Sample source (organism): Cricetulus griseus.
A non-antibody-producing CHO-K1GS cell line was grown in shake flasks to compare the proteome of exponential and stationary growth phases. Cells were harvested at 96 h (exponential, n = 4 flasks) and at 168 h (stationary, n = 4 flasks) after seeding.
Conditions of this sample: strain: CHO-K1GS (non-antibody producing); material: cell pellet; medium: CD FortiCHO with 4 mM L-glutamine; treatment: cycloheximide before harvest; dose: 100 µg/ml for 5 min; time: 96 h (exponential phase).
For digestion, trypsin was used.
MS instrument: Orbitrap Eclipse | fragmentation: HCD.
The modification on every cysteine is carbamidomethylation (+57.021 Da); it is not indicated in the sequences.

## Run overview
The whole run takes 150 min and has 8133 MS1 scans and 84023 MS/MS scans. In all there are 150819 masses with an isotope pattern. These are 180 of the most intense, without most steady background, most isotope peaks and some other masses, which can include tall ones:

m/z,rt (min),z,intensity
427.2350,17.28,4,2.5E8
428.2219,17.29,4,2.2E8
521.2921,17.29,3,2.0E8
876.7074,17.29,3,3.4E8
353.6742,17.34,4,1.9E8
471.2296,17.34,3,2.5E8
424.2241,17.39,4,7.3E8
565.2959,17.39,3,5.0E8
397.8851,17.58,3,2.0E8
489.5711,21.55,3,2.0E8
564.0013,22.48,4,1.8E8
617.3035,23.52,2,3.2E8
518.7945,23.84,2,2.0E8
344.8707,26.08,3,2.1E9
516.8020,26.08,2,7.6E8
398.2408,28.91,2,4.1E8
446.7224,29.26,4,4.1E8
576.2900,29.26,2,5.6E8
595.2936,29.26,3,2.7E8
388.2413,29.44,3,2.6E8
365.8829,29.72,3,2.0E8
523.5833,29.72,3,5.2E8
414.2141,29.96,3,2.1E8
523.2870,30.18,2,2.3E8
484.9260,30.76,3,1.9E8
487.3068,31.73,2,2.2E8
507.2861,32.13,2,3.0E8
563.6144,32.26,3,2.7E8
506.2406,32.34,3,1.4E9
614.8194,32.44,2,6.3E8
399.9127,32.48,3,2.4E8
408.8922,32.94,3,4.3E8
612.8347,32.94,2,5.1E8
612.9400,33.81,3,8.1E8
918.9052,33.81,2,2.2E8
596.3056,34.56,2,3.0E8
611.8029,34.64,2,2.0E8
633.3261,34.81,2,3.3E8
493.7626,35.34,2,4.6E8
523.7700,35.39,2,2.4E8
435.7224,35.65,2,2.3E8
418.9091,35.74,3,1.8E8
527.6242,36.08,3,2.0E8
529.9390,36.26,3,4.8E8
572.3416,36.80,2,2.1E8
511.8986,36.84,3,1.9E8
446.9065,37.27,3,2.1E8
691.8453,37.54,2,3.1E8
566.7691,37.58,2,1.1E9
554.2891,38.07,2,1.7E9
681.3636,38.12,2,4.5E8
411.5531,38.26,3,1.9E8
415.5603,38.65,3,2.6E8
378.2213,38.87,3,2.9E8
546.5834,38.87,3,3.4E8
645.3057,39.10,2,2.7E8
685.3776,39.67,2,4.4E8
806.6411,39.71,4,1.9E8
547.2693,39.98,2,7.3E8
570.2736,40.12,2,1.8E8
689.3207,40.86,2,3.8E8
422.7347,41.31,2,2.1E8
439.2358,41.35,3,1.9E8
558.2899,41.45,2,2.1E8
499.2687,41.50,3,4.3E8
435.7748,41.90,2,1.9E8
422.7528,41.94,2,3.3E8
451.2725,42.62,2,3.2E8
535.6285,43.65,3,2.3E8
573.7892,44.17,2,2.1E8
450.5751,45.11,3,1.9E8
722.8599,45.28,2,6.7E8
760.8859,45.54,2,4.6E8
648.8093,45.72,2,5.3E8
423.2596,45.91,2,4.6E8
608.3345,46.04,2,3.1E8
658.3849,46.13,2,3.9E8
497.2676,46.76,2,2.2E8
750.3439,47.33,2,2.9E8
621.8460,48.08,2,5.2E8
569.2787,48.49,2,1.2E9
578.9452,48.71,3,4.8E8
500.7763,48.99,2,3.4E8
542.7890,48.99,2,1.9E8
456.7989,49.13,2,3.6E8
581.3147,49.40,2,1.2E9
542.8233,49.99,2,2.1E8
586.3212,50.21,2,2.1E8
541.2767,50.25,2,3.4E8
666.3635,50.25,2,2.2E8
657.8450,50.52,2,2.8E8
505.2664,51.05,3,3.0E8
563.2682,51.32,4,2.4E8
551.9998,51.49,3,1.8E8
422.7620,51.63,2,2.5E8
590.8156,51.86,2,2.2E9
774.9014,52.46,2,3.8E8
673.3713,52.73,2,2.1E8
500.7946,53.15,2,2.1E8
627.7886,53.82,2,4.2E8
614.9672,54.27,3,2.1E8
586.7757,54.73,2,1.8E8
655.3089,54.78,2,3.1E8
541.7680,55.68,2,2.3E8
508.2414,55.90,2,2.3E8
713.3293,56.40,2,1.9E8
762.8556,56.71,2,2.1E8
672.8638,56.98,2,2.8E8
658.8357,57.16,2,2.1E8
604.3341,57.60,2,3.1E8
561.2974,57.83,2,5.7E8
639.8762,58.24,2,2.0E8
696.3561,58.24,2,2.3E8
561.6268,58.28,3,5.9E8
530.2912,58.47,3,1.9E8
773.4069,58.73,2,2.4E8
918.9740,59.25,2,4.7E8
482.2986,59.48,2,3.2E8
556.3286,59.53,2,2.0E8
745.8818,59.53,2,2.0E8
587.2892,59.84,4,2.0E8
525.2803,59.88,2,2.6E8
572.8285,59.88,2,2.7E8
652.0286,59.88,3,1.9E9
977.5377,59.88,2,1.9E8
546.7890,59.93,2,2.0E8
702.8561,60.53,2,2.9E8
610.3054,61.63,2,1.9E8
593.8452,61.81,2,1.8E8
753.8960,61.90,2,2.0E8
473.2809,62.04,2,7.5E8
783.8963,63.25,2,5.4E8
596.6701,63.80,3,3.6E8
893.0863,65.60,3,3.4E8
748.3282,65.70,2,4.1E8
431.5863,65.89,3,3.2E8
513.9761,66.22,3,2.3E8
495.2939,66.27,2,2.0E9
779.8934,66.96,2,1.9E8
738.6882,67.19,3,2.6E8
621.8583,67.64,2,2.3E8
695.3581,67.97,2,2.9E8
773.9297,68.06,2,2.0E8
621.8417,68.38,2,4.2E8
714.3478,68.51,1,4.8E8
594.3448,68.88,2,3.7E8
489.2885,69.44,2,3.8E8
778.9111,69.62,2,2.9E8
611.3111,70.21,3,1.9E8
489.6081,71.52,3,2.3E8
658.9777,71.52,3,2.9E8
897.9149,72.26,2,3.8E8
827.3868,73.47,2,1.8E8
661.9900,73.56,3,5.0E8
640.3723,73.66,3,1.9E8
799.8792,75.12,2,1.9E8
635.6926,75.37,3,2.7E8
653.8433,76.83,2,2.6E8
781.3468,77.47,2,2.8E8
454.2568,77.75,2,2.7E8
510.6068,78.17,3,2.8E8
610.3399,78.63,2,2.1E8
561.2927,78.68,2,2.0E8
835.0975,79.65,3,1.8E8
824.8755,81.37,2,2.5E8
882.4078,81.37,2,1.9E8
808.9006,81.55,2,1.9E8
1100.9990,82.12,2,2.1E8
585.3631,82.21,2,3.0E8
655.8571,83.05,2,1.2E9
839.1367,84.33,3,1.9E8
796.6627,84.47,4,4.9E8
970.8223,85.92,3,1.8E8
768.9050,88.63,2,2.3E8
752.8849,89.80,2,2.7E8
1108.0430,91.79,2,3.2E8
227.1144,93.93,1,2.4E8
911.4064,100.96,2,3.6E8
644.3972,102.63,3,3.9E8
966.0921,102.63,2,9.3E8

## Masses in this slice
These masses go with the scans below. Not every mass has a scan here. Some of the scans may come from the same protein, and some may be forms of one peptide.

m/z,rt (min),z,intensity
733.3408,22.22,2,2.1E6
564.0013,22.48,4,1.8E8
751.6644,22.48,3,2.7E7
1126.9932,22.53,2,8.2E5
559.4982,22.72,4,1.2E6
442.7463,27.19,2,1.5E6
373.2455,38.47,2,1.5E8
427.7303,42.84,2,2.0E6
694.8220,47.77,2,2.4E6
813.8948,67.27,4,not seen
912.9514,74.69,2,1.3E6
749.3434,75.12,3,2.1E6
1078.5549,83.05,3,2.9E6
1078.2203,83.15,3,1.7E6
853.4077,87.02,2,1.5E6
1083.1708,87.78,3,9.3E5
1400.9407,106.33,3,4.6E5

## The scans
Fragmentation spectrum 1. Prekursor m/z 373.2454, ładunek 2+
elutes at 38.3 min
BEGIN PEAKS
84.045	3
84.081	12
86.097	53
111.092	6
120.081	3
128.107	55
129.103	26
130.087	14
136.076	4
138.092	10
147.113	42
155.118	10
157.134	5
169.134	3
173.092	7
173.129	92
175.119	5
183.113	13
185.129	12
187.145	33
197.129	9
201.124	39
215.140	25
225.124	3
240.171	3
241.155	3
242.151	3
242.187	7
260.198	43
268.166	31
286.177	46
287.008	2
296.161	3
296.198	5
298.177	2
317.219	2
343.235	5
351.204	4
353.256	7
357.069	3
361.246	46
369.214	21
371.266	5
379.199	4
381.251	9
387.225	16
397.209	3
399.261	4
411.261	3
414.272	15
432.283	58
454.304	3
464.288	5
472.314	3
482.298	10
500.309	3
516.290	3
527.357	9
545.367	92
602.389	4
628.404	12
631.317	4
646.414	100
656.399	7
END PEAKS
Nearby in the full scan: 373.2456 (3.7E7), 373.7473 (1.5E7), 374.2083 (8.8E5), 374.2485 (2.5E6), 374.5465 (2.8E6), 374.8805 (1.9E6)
Fragment annotation: no assignments
What it could be: unidentified

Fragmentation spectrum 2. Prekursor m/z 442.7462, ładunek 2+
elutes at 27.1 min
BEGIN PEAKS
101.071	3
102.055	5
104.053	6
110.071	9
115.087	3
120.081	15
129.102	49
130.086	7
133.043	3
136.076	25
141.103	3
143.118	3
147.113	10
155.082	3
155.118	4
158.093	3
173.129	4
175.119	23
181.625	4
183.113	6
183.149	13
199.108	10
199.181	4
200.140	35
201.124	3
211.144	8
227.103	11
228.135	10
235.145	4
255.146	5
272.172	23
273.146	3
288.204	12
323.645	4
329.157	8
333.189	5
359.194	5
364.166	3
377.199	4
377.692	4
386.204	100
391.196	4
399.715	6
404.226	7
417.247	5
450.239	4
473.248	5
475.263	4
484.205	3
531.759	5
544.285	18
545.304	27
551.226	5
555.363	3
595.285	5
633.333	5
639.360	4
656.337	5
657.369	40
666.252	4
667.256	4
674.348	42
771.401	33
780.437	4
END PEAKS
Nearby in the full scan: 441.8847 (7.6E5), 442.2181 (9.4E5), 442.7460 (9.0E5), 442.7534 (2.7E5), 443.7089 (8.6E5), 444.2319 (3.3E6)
Fragment annotation: 101.071 Imm-Q, 102.055 Imm-E, 158.093 y1-NH3, 175.119 y1, 183.149 a2, 199.108 internal PE-CO, 211.144 b2, 227.103 internal PE, 288.204 y2, 377.199 y6-H2O^2+, 377.692 y6-NH3^2+, 386.204 y6^2+, 417.247 y3, 450.239 b4-H2O, 484.205 internal PEQE, 545.304 y4, 656.337 y5-H2O, 674.348 y5, 771.401 y6
What it could be:
1. LPEQEIR - almost certain
From: Striatin (Strn, A0A9J7JY89)

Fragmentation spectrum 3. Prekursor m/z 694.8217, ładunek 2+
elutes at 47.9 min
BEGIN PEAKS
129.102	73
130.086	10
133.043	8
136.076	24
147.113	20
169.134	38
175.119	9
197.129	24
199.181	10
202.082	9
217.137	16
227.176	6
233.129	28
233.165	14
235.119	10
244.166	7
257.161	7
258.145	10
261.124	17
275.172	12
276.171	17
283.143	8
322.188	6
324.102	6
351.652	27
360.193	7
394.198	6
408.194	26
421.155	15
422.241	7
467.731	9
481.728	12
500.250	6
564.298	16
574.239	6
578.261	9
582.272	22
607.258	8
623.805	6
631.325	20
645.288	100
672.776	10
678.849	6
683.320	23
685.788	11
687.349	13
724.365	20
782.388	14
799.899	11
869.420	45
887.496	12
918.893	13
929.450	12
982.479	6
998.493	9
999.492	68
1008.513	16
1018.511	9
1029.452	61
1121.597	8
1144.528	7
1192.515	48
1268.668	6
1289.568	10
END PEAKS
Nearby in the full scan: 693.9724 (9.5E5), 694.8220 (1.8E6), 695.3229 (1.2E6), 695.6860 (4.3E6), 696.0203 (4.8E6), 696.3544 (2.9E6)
Fragment annotation: 129.102 y1-H2O, 130.086 y1-NH3, 133.043 Imm-C(cam), 136.076 Imm-Y, 147.113 y1, 169.134 a2, 197.129 b2, 233.129 internal PY-CO, 257.161 y2-H2O, 258.145 y2-NH3, 261.124 internal PY, 275.172 y2, 324.102 internal YC, 360.193 b3, 421.155 internal PYC, 422.241 y3, 582.272 y4, 607.258 b5, 645.288 y10^2+, 683.320 y5, 782.388 y6, 869.420 y7, 1029.452 y8, 1192.515 y9, 1289.568 y10
What it could be:
1. VPYCSVTCFQK - almost certain
From: Zinc finger HIT domain-containing protein 3 (Znhit3, A0A3L7GLF5)

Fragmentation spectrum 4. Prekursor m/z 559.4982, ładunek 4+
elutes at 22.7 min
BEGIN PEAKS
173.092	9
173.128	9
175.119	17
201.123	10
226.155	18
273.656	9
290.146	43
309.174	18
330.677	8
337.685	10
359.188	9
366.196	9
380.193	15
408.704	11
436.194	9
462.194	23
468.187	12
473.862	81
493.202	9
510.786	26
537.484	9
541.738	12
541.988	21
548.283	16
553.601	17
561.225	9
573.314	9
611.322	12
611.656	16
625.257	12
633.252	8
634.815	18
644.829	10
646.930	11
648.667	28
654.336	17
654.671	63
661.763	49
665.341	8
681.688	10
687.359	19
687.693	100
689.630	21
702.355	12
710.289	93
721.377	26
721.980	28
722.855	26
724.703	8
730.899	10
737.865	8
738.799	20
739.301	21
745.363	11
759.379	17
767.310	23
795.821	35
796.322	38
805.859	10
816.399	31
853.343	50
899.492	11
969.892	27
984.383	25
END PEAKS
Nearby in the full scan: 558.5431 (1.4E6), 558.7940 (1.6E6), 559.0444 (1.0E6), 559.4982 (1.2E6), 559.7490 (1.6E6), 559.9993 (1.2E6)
Fragment annotation: 175.119 y1, 226.155 internal PK, 290.146 y2, 380.193 b9^2+, 408.704 b10^2+, 436.194 internal PGGSH, 462.194 y4, 473.862 y14^3+, 541.738 y23^4+, 541.988 y23^4+ isotope, 548.283 b6, 561.225 y10^2+, 625.257 y5, 633.252 y12^2+, 646.930 y21^3+, 661.763 y13^2+, 689.630 y22^3+, 702.355 b8, 710.289 y14^2+, 721.980 y23^3+, 738.799 y15^2+, 739.301 y6, 759.379 b9, 767.310 y16^2+, 795.821 y17^2+, 796.322 y7, 805.859 b19^2+, 816.399 b10, 853.343 y8, 969.892 y21^2+, 984.383 y9
What it could be:
1. APKPD(-h2o)GPGGGPGGSHMGGNYGDDR - highly likely
From: RNA-binding protein FUS (Fus, A0A061I8T7)

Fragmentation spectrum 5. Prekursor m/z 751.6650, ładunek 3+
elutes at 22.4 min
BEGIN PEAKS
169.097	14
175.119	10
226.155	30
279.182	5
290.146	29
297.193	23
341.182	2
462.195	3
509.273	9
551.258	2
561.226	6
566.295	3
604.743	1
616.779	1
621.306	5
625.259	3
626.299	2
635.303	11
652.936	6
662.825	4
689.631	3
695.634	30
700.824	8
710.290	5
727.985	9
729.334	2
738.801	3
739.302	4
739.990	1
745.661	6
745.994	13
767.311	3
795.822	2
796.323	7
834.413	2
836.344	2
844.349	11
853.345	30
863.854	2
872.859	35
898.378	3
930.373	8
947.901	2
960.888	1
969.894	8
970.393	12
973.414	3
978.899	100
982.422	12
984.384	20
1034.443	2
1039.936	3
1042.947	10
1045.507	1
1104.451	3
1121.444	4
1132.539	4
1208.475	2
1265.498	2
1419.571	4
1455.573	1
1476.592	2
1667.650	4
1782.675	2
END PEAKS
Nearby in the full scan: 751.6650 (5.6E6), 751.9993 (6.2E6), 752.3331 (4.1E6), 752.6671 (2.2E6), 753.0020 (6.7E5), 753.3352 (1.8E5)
Compared with scan 4, the neutral mass is about 18.01 Da heavier. The peaks in common include scan 4's y7, y8, y9, y10^2+, y14^2+, y15^2+, y16^2+ and y17^2+. Shifted by that mass, divided by the ion's charge: scan 4's b6 to 566.295, b10 to 834.413, y21^2+ to 978.899, y21^3+ to 652.936, y22^3+ to 695.634.
Fragment annotation: 169.097 b2, 175.119 y1, 226.155 internal PK, 279.182 b3-H2O, 290.146 y2, 297.193 b3, 341.182 internal KPD, 462.195 y4, 509.273 b5, 561.226 y10^2+, 566.295 b6, 604.743 y11^2+, 625.259 y5, 626.299 b15-H2O^2+, 635.303 b15^2+, 652.936 y21^3+, 695.634 y22^3+, 700.824 b16^2+, 710.290 y14^2+, 727.985 y23^3+, 729.334 b17^2+, 738.801 y15^2+, 739.302 y6, 745.661 prec-H2O^3+, 745.994 prec-NH3^3+, 767.311 y16^2+, 795.822 y17^2+, 796.323 y7, 834.413 b10, 844.349 y18^2+, 853.345 y8, 863.854 y19-H2O^2+, 872.859 y19^2+, 930.373 y20^2+, 969.894 y21-H2O^2+, 970.393 y21-NH3^2+, 973.414 b22-H2O^2+, 978.899 y21^2+, 982.422 b22^2+, 984.384 y9, 1034.443 y22-NH3^2+, 1039.936 b23^2+, 1042.947 y22^2+, 1045.507 b13, 1121.444 y10, 1132.539 b14, 1208.475 y11, 1265.498 y12, 1419.571 y14, 1476.592 y15
What it could be:
1. APKPDGPGGGPGGSHMGGNYGDDR - almost certain
From: RNA-binding protein FUS (Fus, A0A061I8T7)

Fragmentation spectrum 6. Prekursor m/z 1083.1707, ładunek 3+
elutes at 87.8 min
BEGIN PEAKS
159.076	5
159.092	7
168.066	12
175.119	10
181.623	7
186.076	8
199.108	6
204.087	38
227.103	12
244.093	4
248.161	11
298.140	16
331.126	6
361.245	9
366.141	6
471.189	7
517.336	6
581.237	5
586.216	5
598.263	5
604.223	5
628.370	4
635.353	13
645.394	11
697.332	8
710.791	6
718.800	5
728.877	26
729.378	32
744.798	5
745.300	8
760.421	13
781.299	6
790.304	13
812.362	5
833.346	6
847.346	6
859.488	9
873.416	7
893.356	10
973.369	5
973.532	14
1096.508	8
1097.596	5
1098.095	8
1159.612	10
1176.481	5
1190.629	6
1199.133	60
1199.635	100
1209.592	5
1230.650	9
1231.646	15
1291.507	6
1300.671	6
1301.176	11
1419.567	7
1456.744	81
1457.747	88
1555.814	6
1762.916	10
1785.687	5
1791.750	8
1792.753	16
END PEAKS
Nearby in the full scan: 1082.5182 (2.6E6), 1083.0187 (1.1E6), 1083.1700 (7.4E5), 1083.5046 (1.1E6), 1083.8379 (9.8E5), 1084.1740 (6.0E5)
Fragment annotation: 159.076 b2, 159.092 Imm-W, 244.093 internal AGD, 248.161 y2, 298.140 internal PEA, 331.126 b4, 361.245 y3, 517.336 y5, 586.216 b7-H2O, 598.263 internal PEAWN, 604.223 b7, 628.370 y6-NH3, 645.394 y6, 697.332 internal PEAWNV, 728.877 y13^2+, 729.378 y13^2+ isotope, 760.421 y7, 781.299 b14-H2O^2+, 790.304 b8, 859.488 y8, 973.532 y9, 1159.612 y10, 1176.481 b11, 1230.650 y11, 1291.507 b12, 1419.567 b13, 1456.744 y13, 1457.747 y13 isotope, 1555.814 y14, 1791.750 b16, 1792.753 b16 isotope
What it could be:
1. SAGDGTDWEKEDQCLVPEAWNVDQGVITK - almost certain
From: Striatin (Strn, A0A9J7JY89)

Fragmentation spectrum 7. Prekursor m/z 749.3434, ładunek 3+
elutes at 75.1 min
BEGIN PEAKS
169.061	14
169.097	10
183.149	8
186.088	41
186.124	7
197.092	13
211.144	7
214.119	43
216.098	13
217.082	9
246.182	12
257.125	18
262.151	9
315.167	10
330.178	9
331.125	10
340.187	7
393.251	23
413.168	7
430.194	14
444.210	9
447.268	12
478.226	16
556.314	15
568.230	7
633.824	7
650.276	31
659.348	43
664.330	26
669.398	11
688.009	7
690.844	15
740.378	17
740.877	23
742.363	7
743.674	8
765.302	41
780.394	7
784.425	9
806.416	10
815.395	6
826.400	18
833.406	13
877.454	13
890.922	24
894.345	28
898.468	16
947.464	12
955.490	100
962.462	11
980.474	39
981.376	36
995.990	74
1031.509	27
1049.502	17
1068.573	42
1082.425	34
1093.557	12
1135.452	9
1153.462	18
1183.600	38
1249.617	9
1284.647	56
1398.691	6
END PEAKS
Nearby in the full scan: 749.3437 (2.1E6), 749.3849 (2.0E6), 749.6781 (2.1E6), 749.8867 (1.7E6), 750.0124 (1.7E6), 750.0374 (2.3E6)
Fragment annotation: 262.151 y2, 478.226 y4, 568.230 y11-H2O^2+, 650.276 y6, 743.674 prec-NH3^3+, 765.302 y7, 815.395 b7-H2O, 833.406 b7, 894.345 y8, 962.462 b8-H2O, 980.474 b8, 981.376 y9, 1082.425 y10, 1093.557 b9, 1135.452 y11-H2O, 1153.462 y11
What it could be:
1. EALKEFDFLATSEDGDSESR - almost certain
From: Striatin (Strn, A0A9J7JY89)
Probably co-isolated: VNTDLGNDLYFVK [z=2] - 214.119 b2, 246.182 y2, 315.167 b3, 393.251 y3, 430.194 b4, 556.314 y4, 669.398 y5, 784.425 y6, 898.468 y7, 955.490 y8, 1068.573 y9, 1183.600 y10, 1284.647 y11, 1398.691 y12

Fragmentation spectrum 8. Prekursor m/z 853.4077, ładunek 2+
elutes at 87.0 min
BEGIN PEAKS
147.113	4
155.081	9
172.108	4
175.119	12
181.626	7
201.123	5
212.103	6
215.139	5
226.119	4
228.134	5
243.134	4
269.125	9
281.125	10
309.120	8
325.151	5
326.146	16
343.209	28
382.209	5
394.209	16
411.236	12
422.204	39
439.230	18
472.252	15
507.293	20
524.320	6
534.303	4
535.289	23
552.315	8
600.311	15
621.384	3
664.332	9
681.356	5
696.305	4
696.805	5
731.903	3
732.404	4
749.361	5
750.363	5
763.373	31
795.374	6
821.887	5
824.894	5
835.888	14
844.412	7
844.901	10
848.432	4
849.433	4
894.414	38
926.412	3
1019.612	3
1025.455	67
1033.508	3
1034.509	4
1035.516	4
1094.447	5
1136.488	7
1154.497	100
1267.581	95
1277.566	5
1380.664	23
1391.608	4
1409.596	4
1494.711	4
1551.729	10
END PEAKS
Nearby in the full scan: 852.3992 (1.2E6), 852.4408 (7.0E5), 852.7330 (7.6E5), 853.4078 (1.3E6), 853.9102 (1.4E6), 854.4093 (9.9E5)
Fragment annotation: 155.081 b2, 175.119 y1, 212.103 b3, 215.139 internal LE-CO, 228.134 internal NL, 243.134 internal LE, 269.125 internal PGN, 309.120 b4-NH3, 326.146 b4, 343.209 y3, 382.209 internal PGNL, 411.236 a5, 422.204 b5-NH3, 439.230 b5, 472.252 y4, 524.320 a6, 534.303 b6-H2O, 535.289 b6-NH3, 552.315 b6, 600.311 y5, 664.332 b7-NH3, 681.356 b7, 763.373 y6, 795.374 b8-NH3, 824.894 y14^2+, 894.414 y7, 926.412 b9-NH3, 1025.455 y8, 1136.488 y9-H2O, 1154.497 y9, 1267.581 y10, 1380.664 y11, 1494.711 y12, 1551.729 y13
What it could be:
1. GPGNLLEMMYQEPAR - almost certain
From: Methylcytosine dioxygenase TET (H671_8g19564, A0A061I1Y8)

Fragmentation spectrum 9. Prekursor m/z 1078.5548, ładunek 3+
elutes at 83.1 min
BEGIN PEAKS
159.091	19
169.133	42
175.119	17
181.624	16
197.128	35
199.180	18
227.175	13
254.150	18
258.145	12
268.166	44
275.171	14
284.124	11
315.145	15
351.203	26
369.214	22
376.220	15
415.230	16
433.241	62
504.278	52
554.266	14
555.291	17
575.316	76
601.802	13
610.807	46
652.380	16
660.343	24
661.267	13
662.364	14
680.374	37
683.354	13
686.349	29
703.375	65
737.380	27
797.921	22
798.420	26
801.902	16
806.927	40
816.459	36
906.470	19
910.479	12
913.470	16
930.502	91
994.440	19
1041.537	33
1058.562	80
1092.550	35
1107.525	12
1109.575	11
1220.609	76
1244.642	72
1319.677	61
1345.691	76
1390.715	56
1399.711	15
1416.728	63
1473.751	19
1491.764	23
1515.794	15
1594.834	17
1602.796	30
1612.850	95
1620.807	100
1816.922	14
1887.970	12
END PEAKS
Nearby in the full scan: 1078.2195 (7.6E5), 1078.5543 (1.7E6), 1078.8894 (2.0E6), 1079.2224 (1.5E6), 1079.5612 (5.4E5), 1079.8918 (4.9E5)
Fragment annotation: 159.091 Imm-W, 169.133 internal PV-CO, 197.128 internal PV, 199.180 a2, 227.175 b2, 258.145 y2-NH3, 268.166 internal PVA, 275.171 y2, 315.145 internal WQ, 369.214 internal PVAT, 376.220 y3, 415.230 y4-H2O, 433.241 y4, 504.278 y5, 555.291 internal PVATW, 575.316 y6, 601.802 b10-H2O^2+, 610.807 b10^2+, 652.380 a6, 660.343 b11^2+, 662.364 b6-H2O, 680.374 b6, 683.354 internal PVATWQ, 686.349 y7-NH3, 703.375 y7, 737.380 b13-H2O^2+, 797.921 y15-H2O^2+, 798.420 y15-NH3^2+, 801.902 b14-H2O^2+, 806.927 y15^2+, 816.459 y8, 906.470 b8, 913.470 y9-NH3, 930.502 y9, 1041.537 y10-NH3, 1058.562 y10, 1092.550 b9, 1220.609 b10, 1244.642 y11, 1319.677 b11, 1345.691 y12, 1390.715 b12, 1399.711 y13-NH3, 1416.728 y13, 1473.751 b13-H2O, 1491.764 b13, 1515.794 y14, 1594.834 y15-H2O, 1602.796 b14-H2O, 1612.850 y15, 1620.807 b14, 1816.922 b16, 1887.970 b17
What it could be:
1. LLTNTHPEWQVATEPVATWQNIQAAGTQK with an M+1 precursor - almost certain
From: Methylcytosine dioxygenase TET (H671_8g19564, A0A061I1Y8)

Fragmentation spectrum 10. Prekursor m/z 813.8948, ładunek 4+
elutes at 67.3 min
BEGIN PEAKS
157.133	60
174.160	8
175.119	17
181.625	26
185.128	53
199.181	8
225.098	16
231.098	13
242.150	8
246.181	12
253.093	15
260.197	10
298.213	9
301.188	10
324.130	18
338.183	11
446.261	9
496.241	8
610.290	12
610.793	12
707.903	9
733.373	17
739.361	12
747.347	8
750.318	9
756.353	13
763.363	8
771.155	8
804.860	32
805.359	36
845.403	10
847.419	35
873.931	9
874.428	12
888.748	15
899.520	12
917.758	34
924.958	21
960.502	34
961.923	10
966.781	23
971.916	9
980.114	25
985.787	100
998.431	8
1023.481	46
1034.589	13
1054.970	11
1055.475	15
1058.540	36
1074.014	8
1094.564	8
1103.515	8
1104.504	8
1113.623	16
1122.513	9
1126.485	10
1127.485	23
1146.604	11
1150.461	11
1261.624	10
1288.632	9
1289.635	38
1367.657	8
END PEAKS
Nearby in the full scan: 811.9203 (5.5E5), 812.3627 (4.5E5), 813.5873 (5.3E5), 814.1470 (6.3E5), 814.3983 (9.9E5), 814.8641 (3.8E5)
Fragment annotation: 157.133 a2, 185.128 b2, 231.098 internal TE, 246.181 y2, 298.213 b3, 446.261 y4, 733.373 y7, 847.419 y8, 873.931 y16^2+, 874.428 y16^2+ isotope, 888.748 y24^3+, 917.758 y25^3+, 960.502 y9, 966.781 y26^3+, 985.787 y27^3+, 1023.481 y28^3+, 1074.014 y19^2+, 1146.604 y11, 1261.624 y12
What it could be:
1. ALLGFSSDVTDREDDKNQDSVINGTEAEVK - highly likely
From: Striatin (Strn, A0A9J7JY89)

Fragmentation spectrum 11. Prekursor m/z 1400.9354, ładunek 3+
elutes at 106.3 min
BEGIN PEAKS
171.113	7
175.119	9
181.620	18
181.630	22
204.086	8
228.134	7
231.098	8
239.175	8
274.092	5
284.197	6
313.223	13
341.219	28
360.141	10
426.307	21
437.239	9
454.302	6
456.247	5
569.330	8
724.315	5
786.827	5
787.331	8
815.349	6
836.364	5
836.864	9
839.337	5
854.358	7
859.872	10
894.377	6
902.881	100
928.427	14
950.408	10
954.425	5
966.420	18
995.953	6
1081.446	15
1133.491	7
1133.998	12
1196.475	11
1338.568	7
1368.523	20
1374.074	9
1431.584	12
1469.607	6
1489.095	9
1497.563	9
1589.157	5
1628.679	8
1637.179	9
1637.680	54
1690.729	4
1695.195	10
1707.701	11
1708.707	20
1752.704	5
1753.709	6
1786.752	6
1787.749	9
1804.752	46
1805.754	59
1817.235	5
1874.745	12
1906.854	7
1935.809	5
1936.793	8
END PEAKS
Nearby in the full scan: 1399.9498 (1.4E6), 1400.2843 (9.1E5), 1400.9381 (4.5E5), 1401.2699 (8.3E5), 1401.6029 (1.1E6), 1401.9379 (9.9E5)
Fragment annotation: no assignments
What it could be: none found

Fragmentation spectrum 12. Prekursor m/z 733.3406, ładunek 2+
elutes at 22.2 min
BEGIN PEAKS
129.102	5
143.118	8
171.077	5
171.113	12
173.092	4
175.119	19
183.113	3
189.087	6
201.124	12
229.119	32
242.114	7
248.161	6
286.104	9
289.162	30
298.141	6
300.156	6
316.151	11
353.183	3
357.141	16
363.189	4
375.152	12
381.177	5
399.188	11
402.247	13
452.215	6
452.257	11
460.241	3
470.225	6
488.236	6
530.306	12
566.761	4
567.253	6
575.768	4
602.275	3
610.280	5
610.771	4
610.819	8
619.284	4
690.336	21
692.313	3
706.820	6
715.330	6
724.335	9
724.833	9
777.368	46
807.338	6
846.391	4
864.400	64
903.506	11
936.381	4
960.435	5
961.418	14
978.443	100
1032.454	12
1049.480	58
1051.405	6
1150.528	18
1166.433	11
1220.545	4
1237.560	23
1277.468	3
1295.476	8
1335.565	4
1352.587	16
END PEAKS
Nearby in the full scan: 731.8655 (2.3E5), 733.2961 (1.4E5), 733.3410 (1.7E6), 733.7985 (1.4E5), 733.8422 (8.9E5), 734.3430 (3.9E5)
Fragment annotation: 171.077 internal ST-H2O, 173.092 internal TA, 175.119 y1, 189.087 internal ST, 201.124 a2, 229.119 b2, 289.162 y2, 298.141 b3-H2O, 316.151 b3, 375.152 internal DSTA, 399.188 b4-H2O, 402.247 y3, 460.241 a5, 470.225 b5-H2O, 488.236 b5, 530.306 y4, 566.761 y10-H2O^2+, 567.253 y10-NH3^2+, 575.768 y10^2+, 602.275 b6, 610.280 y11-H2O^2+, 610.771 y11-NH3^2+, 619.284 y11^2+, 690.336 y5, 724.335 prec-H2O^2+, 724.833 prec-NH3^2+, 777.368 y6, 846.391 y7-H2O, 864.400 y7, 936.381 b9, 960.435 y8-H2O, 961.418 y8-NH3, 978.443 y8, 1032.454 y9-NH3, 1049.480 y9, 1150.528 y10, 1220.545 y11-NH3, 1237.560 y11, 1335.565 y12-NH3, 1352.587 y12
What it could be:
1. IDSTANSSCQINR - almost certain
From: Striatin (Strn, A0A9J7JY89)

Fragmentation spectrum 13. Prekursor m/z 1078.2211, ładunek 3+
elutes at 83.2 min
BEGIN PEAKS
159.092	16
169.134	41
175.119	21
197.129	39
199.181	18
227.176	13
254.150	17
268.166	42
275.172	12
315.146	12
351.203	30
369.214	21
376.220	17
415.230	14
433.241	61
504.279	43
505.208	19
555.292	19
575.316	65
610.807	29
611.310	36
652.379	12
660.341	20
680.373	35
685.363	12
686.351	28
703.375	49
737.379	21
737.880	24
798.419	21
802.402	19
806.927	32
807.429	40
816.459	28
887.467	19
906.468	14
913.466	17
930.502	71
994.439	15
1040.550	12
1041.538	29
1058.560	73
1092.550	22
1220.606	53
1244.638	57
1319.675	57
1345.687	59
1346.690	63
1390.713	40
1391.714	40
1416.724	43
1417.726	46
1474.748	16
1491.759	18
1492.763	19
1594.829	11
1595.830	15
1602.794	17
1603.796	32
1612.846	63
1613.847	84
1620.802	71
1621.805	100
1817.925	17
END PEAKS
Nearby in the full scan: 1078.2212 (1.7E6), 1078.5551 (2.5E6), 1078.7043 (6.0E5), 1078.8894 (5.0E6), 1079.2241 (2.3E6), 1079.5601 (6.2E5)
Fragment annotation: 159.092 Imm-W, 169.134 internal PV-CO, 197.129 internal PV, 199.181 a2, 227.176 b2, 268.166 internal PVA, 275.172 y2, 315.146 internal WQ, 369.214 internal PVAT, 376.220 y3, 415.230 y4-H2O, 433.241 y4, 504.279 y5, 555.292 internal PVATW, 575.316 y6, 610.807 b10^2+, 611.310 b10^2+ isotope, 652.379 a6, 660.341 b11^2+, 680.373 b6, 685.363 y7-H2O, 686.351 y7-NH3, 703.375 y7, 737.379 b13-H2O^2+, 737.880 b13-H2O^2+ isotope, 798.419 y15-NH3^2+, 806.927 y15^2+, 807.429 y15^2+ isotope, 816.459 y8, 906.468 b8, 913.466 y9-NH3, 930.502 y9, 1040.550 y10-H2O, 1041.538 y10-NH3, 1058.560 y10, 1092.550 b9, 1220.606 b10, 1244.638 y11, 1319.675 b11, 1345.687 y12, 1346.690 y12 isotope, 1390.713 b12, 1391.714 b25-H2O^2+, 1416.724 y13, 1417.726 y13 isotope, 1491.759 b13, 1492.763 b13 isotope, 1594.829 y15-H2O, 1595.830 y15-NH3, 1602.794 b14-H2O, 1603.796 b14-H2O isotope, 1612.846 y15, 1613.847 y15 isotope, 1620.802 b14, 1621.805 b14 isotope
What it could be:
1. LLTNTHPEWQVATEPVATWQNIQAAGTQK - almost certain
From: Methylcytosine dioxygenase TET (H671_8g19564, A0A061I1Y8)

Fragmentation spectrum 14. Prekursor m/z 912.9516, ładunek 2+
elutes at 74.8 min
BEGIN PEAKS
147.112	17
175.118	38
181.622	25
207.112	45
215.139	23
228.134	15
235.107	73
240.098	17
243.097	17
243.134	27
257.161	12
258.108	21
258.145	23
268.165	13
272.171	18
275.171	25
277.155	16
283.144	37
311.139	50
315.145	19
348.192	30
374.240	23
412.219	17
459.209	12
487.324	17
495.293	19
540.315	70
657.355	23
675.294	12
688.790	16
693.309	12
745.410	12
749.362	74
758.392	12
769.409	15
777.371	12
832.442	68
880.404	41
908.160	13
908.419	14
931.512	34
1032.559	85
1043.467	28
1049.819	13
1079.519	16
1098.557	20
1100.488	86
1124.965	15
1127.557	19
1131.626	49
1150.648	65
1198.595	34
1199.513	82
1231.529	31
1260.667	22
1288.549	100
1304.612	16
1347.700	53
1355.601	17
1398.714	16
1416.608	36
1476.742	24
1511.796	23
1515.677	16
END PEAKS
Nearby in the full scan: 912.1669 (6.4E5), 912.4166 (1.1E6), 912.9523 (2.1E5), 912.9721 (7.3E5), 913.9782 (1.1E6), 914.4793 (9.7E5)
Fragment annotation: no assignments
What it could be: not identified
Several fragments fit a peptide of similar m/z: WQLTVATEQPELEGPK [z=2] - 147.112 y1, 315.145 b2, 769.409 y7, 1127.557 y10, 1198.595 y11, 1398.714 y13, 1511.796 y14

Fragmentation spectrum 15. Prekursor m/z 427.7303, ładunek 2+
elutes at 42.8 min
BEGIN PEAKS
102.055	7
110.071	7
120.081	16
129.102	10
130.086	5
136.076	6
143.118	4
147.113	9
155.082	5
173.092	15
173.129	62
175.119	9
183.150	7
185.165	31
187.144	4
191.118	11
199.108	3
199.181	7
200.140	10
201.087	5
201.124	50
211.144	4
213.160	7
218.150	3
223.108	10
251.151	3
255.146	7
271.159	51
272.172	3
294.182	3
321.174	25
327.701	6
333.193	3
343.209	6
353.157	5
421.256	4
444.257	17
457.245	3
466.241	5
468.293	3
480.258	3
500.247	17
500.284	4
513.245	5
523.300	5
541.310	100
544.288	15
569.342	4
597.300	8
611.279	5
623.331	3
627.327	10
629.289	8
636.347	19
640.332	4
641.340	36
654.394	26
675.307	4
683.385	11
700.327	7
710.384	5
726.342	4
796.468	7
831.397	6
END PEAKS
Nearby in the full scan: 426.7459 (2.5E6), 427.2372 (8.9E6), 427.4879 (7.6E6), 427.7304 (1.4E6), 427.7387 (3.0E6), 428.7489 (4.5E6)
Fragment annotation: 102.055 a1, 110.071 Imm-H, 129.102 y1-H2O, 130.086 y1-NH3, 147.113 y1, 173.092 a2, 200.140 y2-H2O, 201.087 b2, 201.124 y2-NH3, 218.150 y2, 468.293 y4, 500.247 b4
What it could be:
1. EAWIHAK - almost certain
From: Arf-GAP with coiled-coil, ANK repeat and PH domain-containing protein (Acap1, A0A9J7GDM3)
Probably co-isolated: SILPTAPR [z=2] - 175.119 y1, 272.172 y2, 343.209 y3, 444.257 y4, 541.310 y5, 654.394 y6

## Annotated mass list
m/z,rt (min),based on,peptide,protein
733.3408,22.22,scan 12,IDSTANSSCQINR,Strn
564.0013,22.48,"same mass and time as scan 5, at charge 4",APKPDGPGGGPGGSHMGGNYGDDR,Fus
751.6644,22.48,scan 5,APKPDGPGGGPGGSHMGGNYGDDR,Fus
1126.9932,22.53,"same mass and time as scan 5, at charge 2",APKPDGPGGGPGGSHMGGNYGDDR,Fus
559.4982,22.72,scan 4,APKPD(-h2o)GPGGGPGGSHMGGNYGDDR,Fus
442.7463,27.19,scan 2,LPEQEIR,Strn
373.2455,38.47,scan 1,no label,-
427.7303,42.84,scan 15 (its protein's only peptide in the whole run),EAWIHAK,Acap1 (rests on one peptide)
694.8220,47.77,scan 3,VPYCSVTCFQK,Znhit3
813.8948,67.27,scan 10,ALLGFSSDVTDREDDKNQDSVINGTEAEVK,Strn
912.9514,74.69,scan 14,no label,-
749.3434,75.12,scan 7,EALKEFDFLATSEDGDSESR,Strn
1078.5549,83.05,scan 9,LLTNTHPEWQVATEPVATWQNIQAAGTQK with an M+1 precursor,Methylcytosine dioxygenase TET (A0A061I1Y8)
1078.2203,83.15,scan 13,LLTNTHPEWQVATEPVATWQNIQAAGTQK,Methylcytosine dioxygenase TET (A0A061I1Y8)
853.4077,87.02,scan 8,GPGNLLEMMYQEPAR,Methylcytosine dioxygenase TET (A0A061I1Y8)
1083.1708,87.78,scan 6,SAGDGTDWEKEDQCLVPEAWNVDQGVITK,Strn
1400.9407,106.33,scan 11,no label,-

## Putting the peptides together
- Scans 2, 6, 7, 10 and 12: 5 peptides of Striatin (Strn, A0A9J7JY89). These scans cover residues 185-214, 283-331, 414-420 and 686-698 of its 809 residues.
- Scans 8, 9 and 13: 2 peptides of Methylcytosine dioxygenase TET (H671_8g19564, A0A061I1Y8). These scans cover residues 57-85 and 91-105 of its 2062 residues.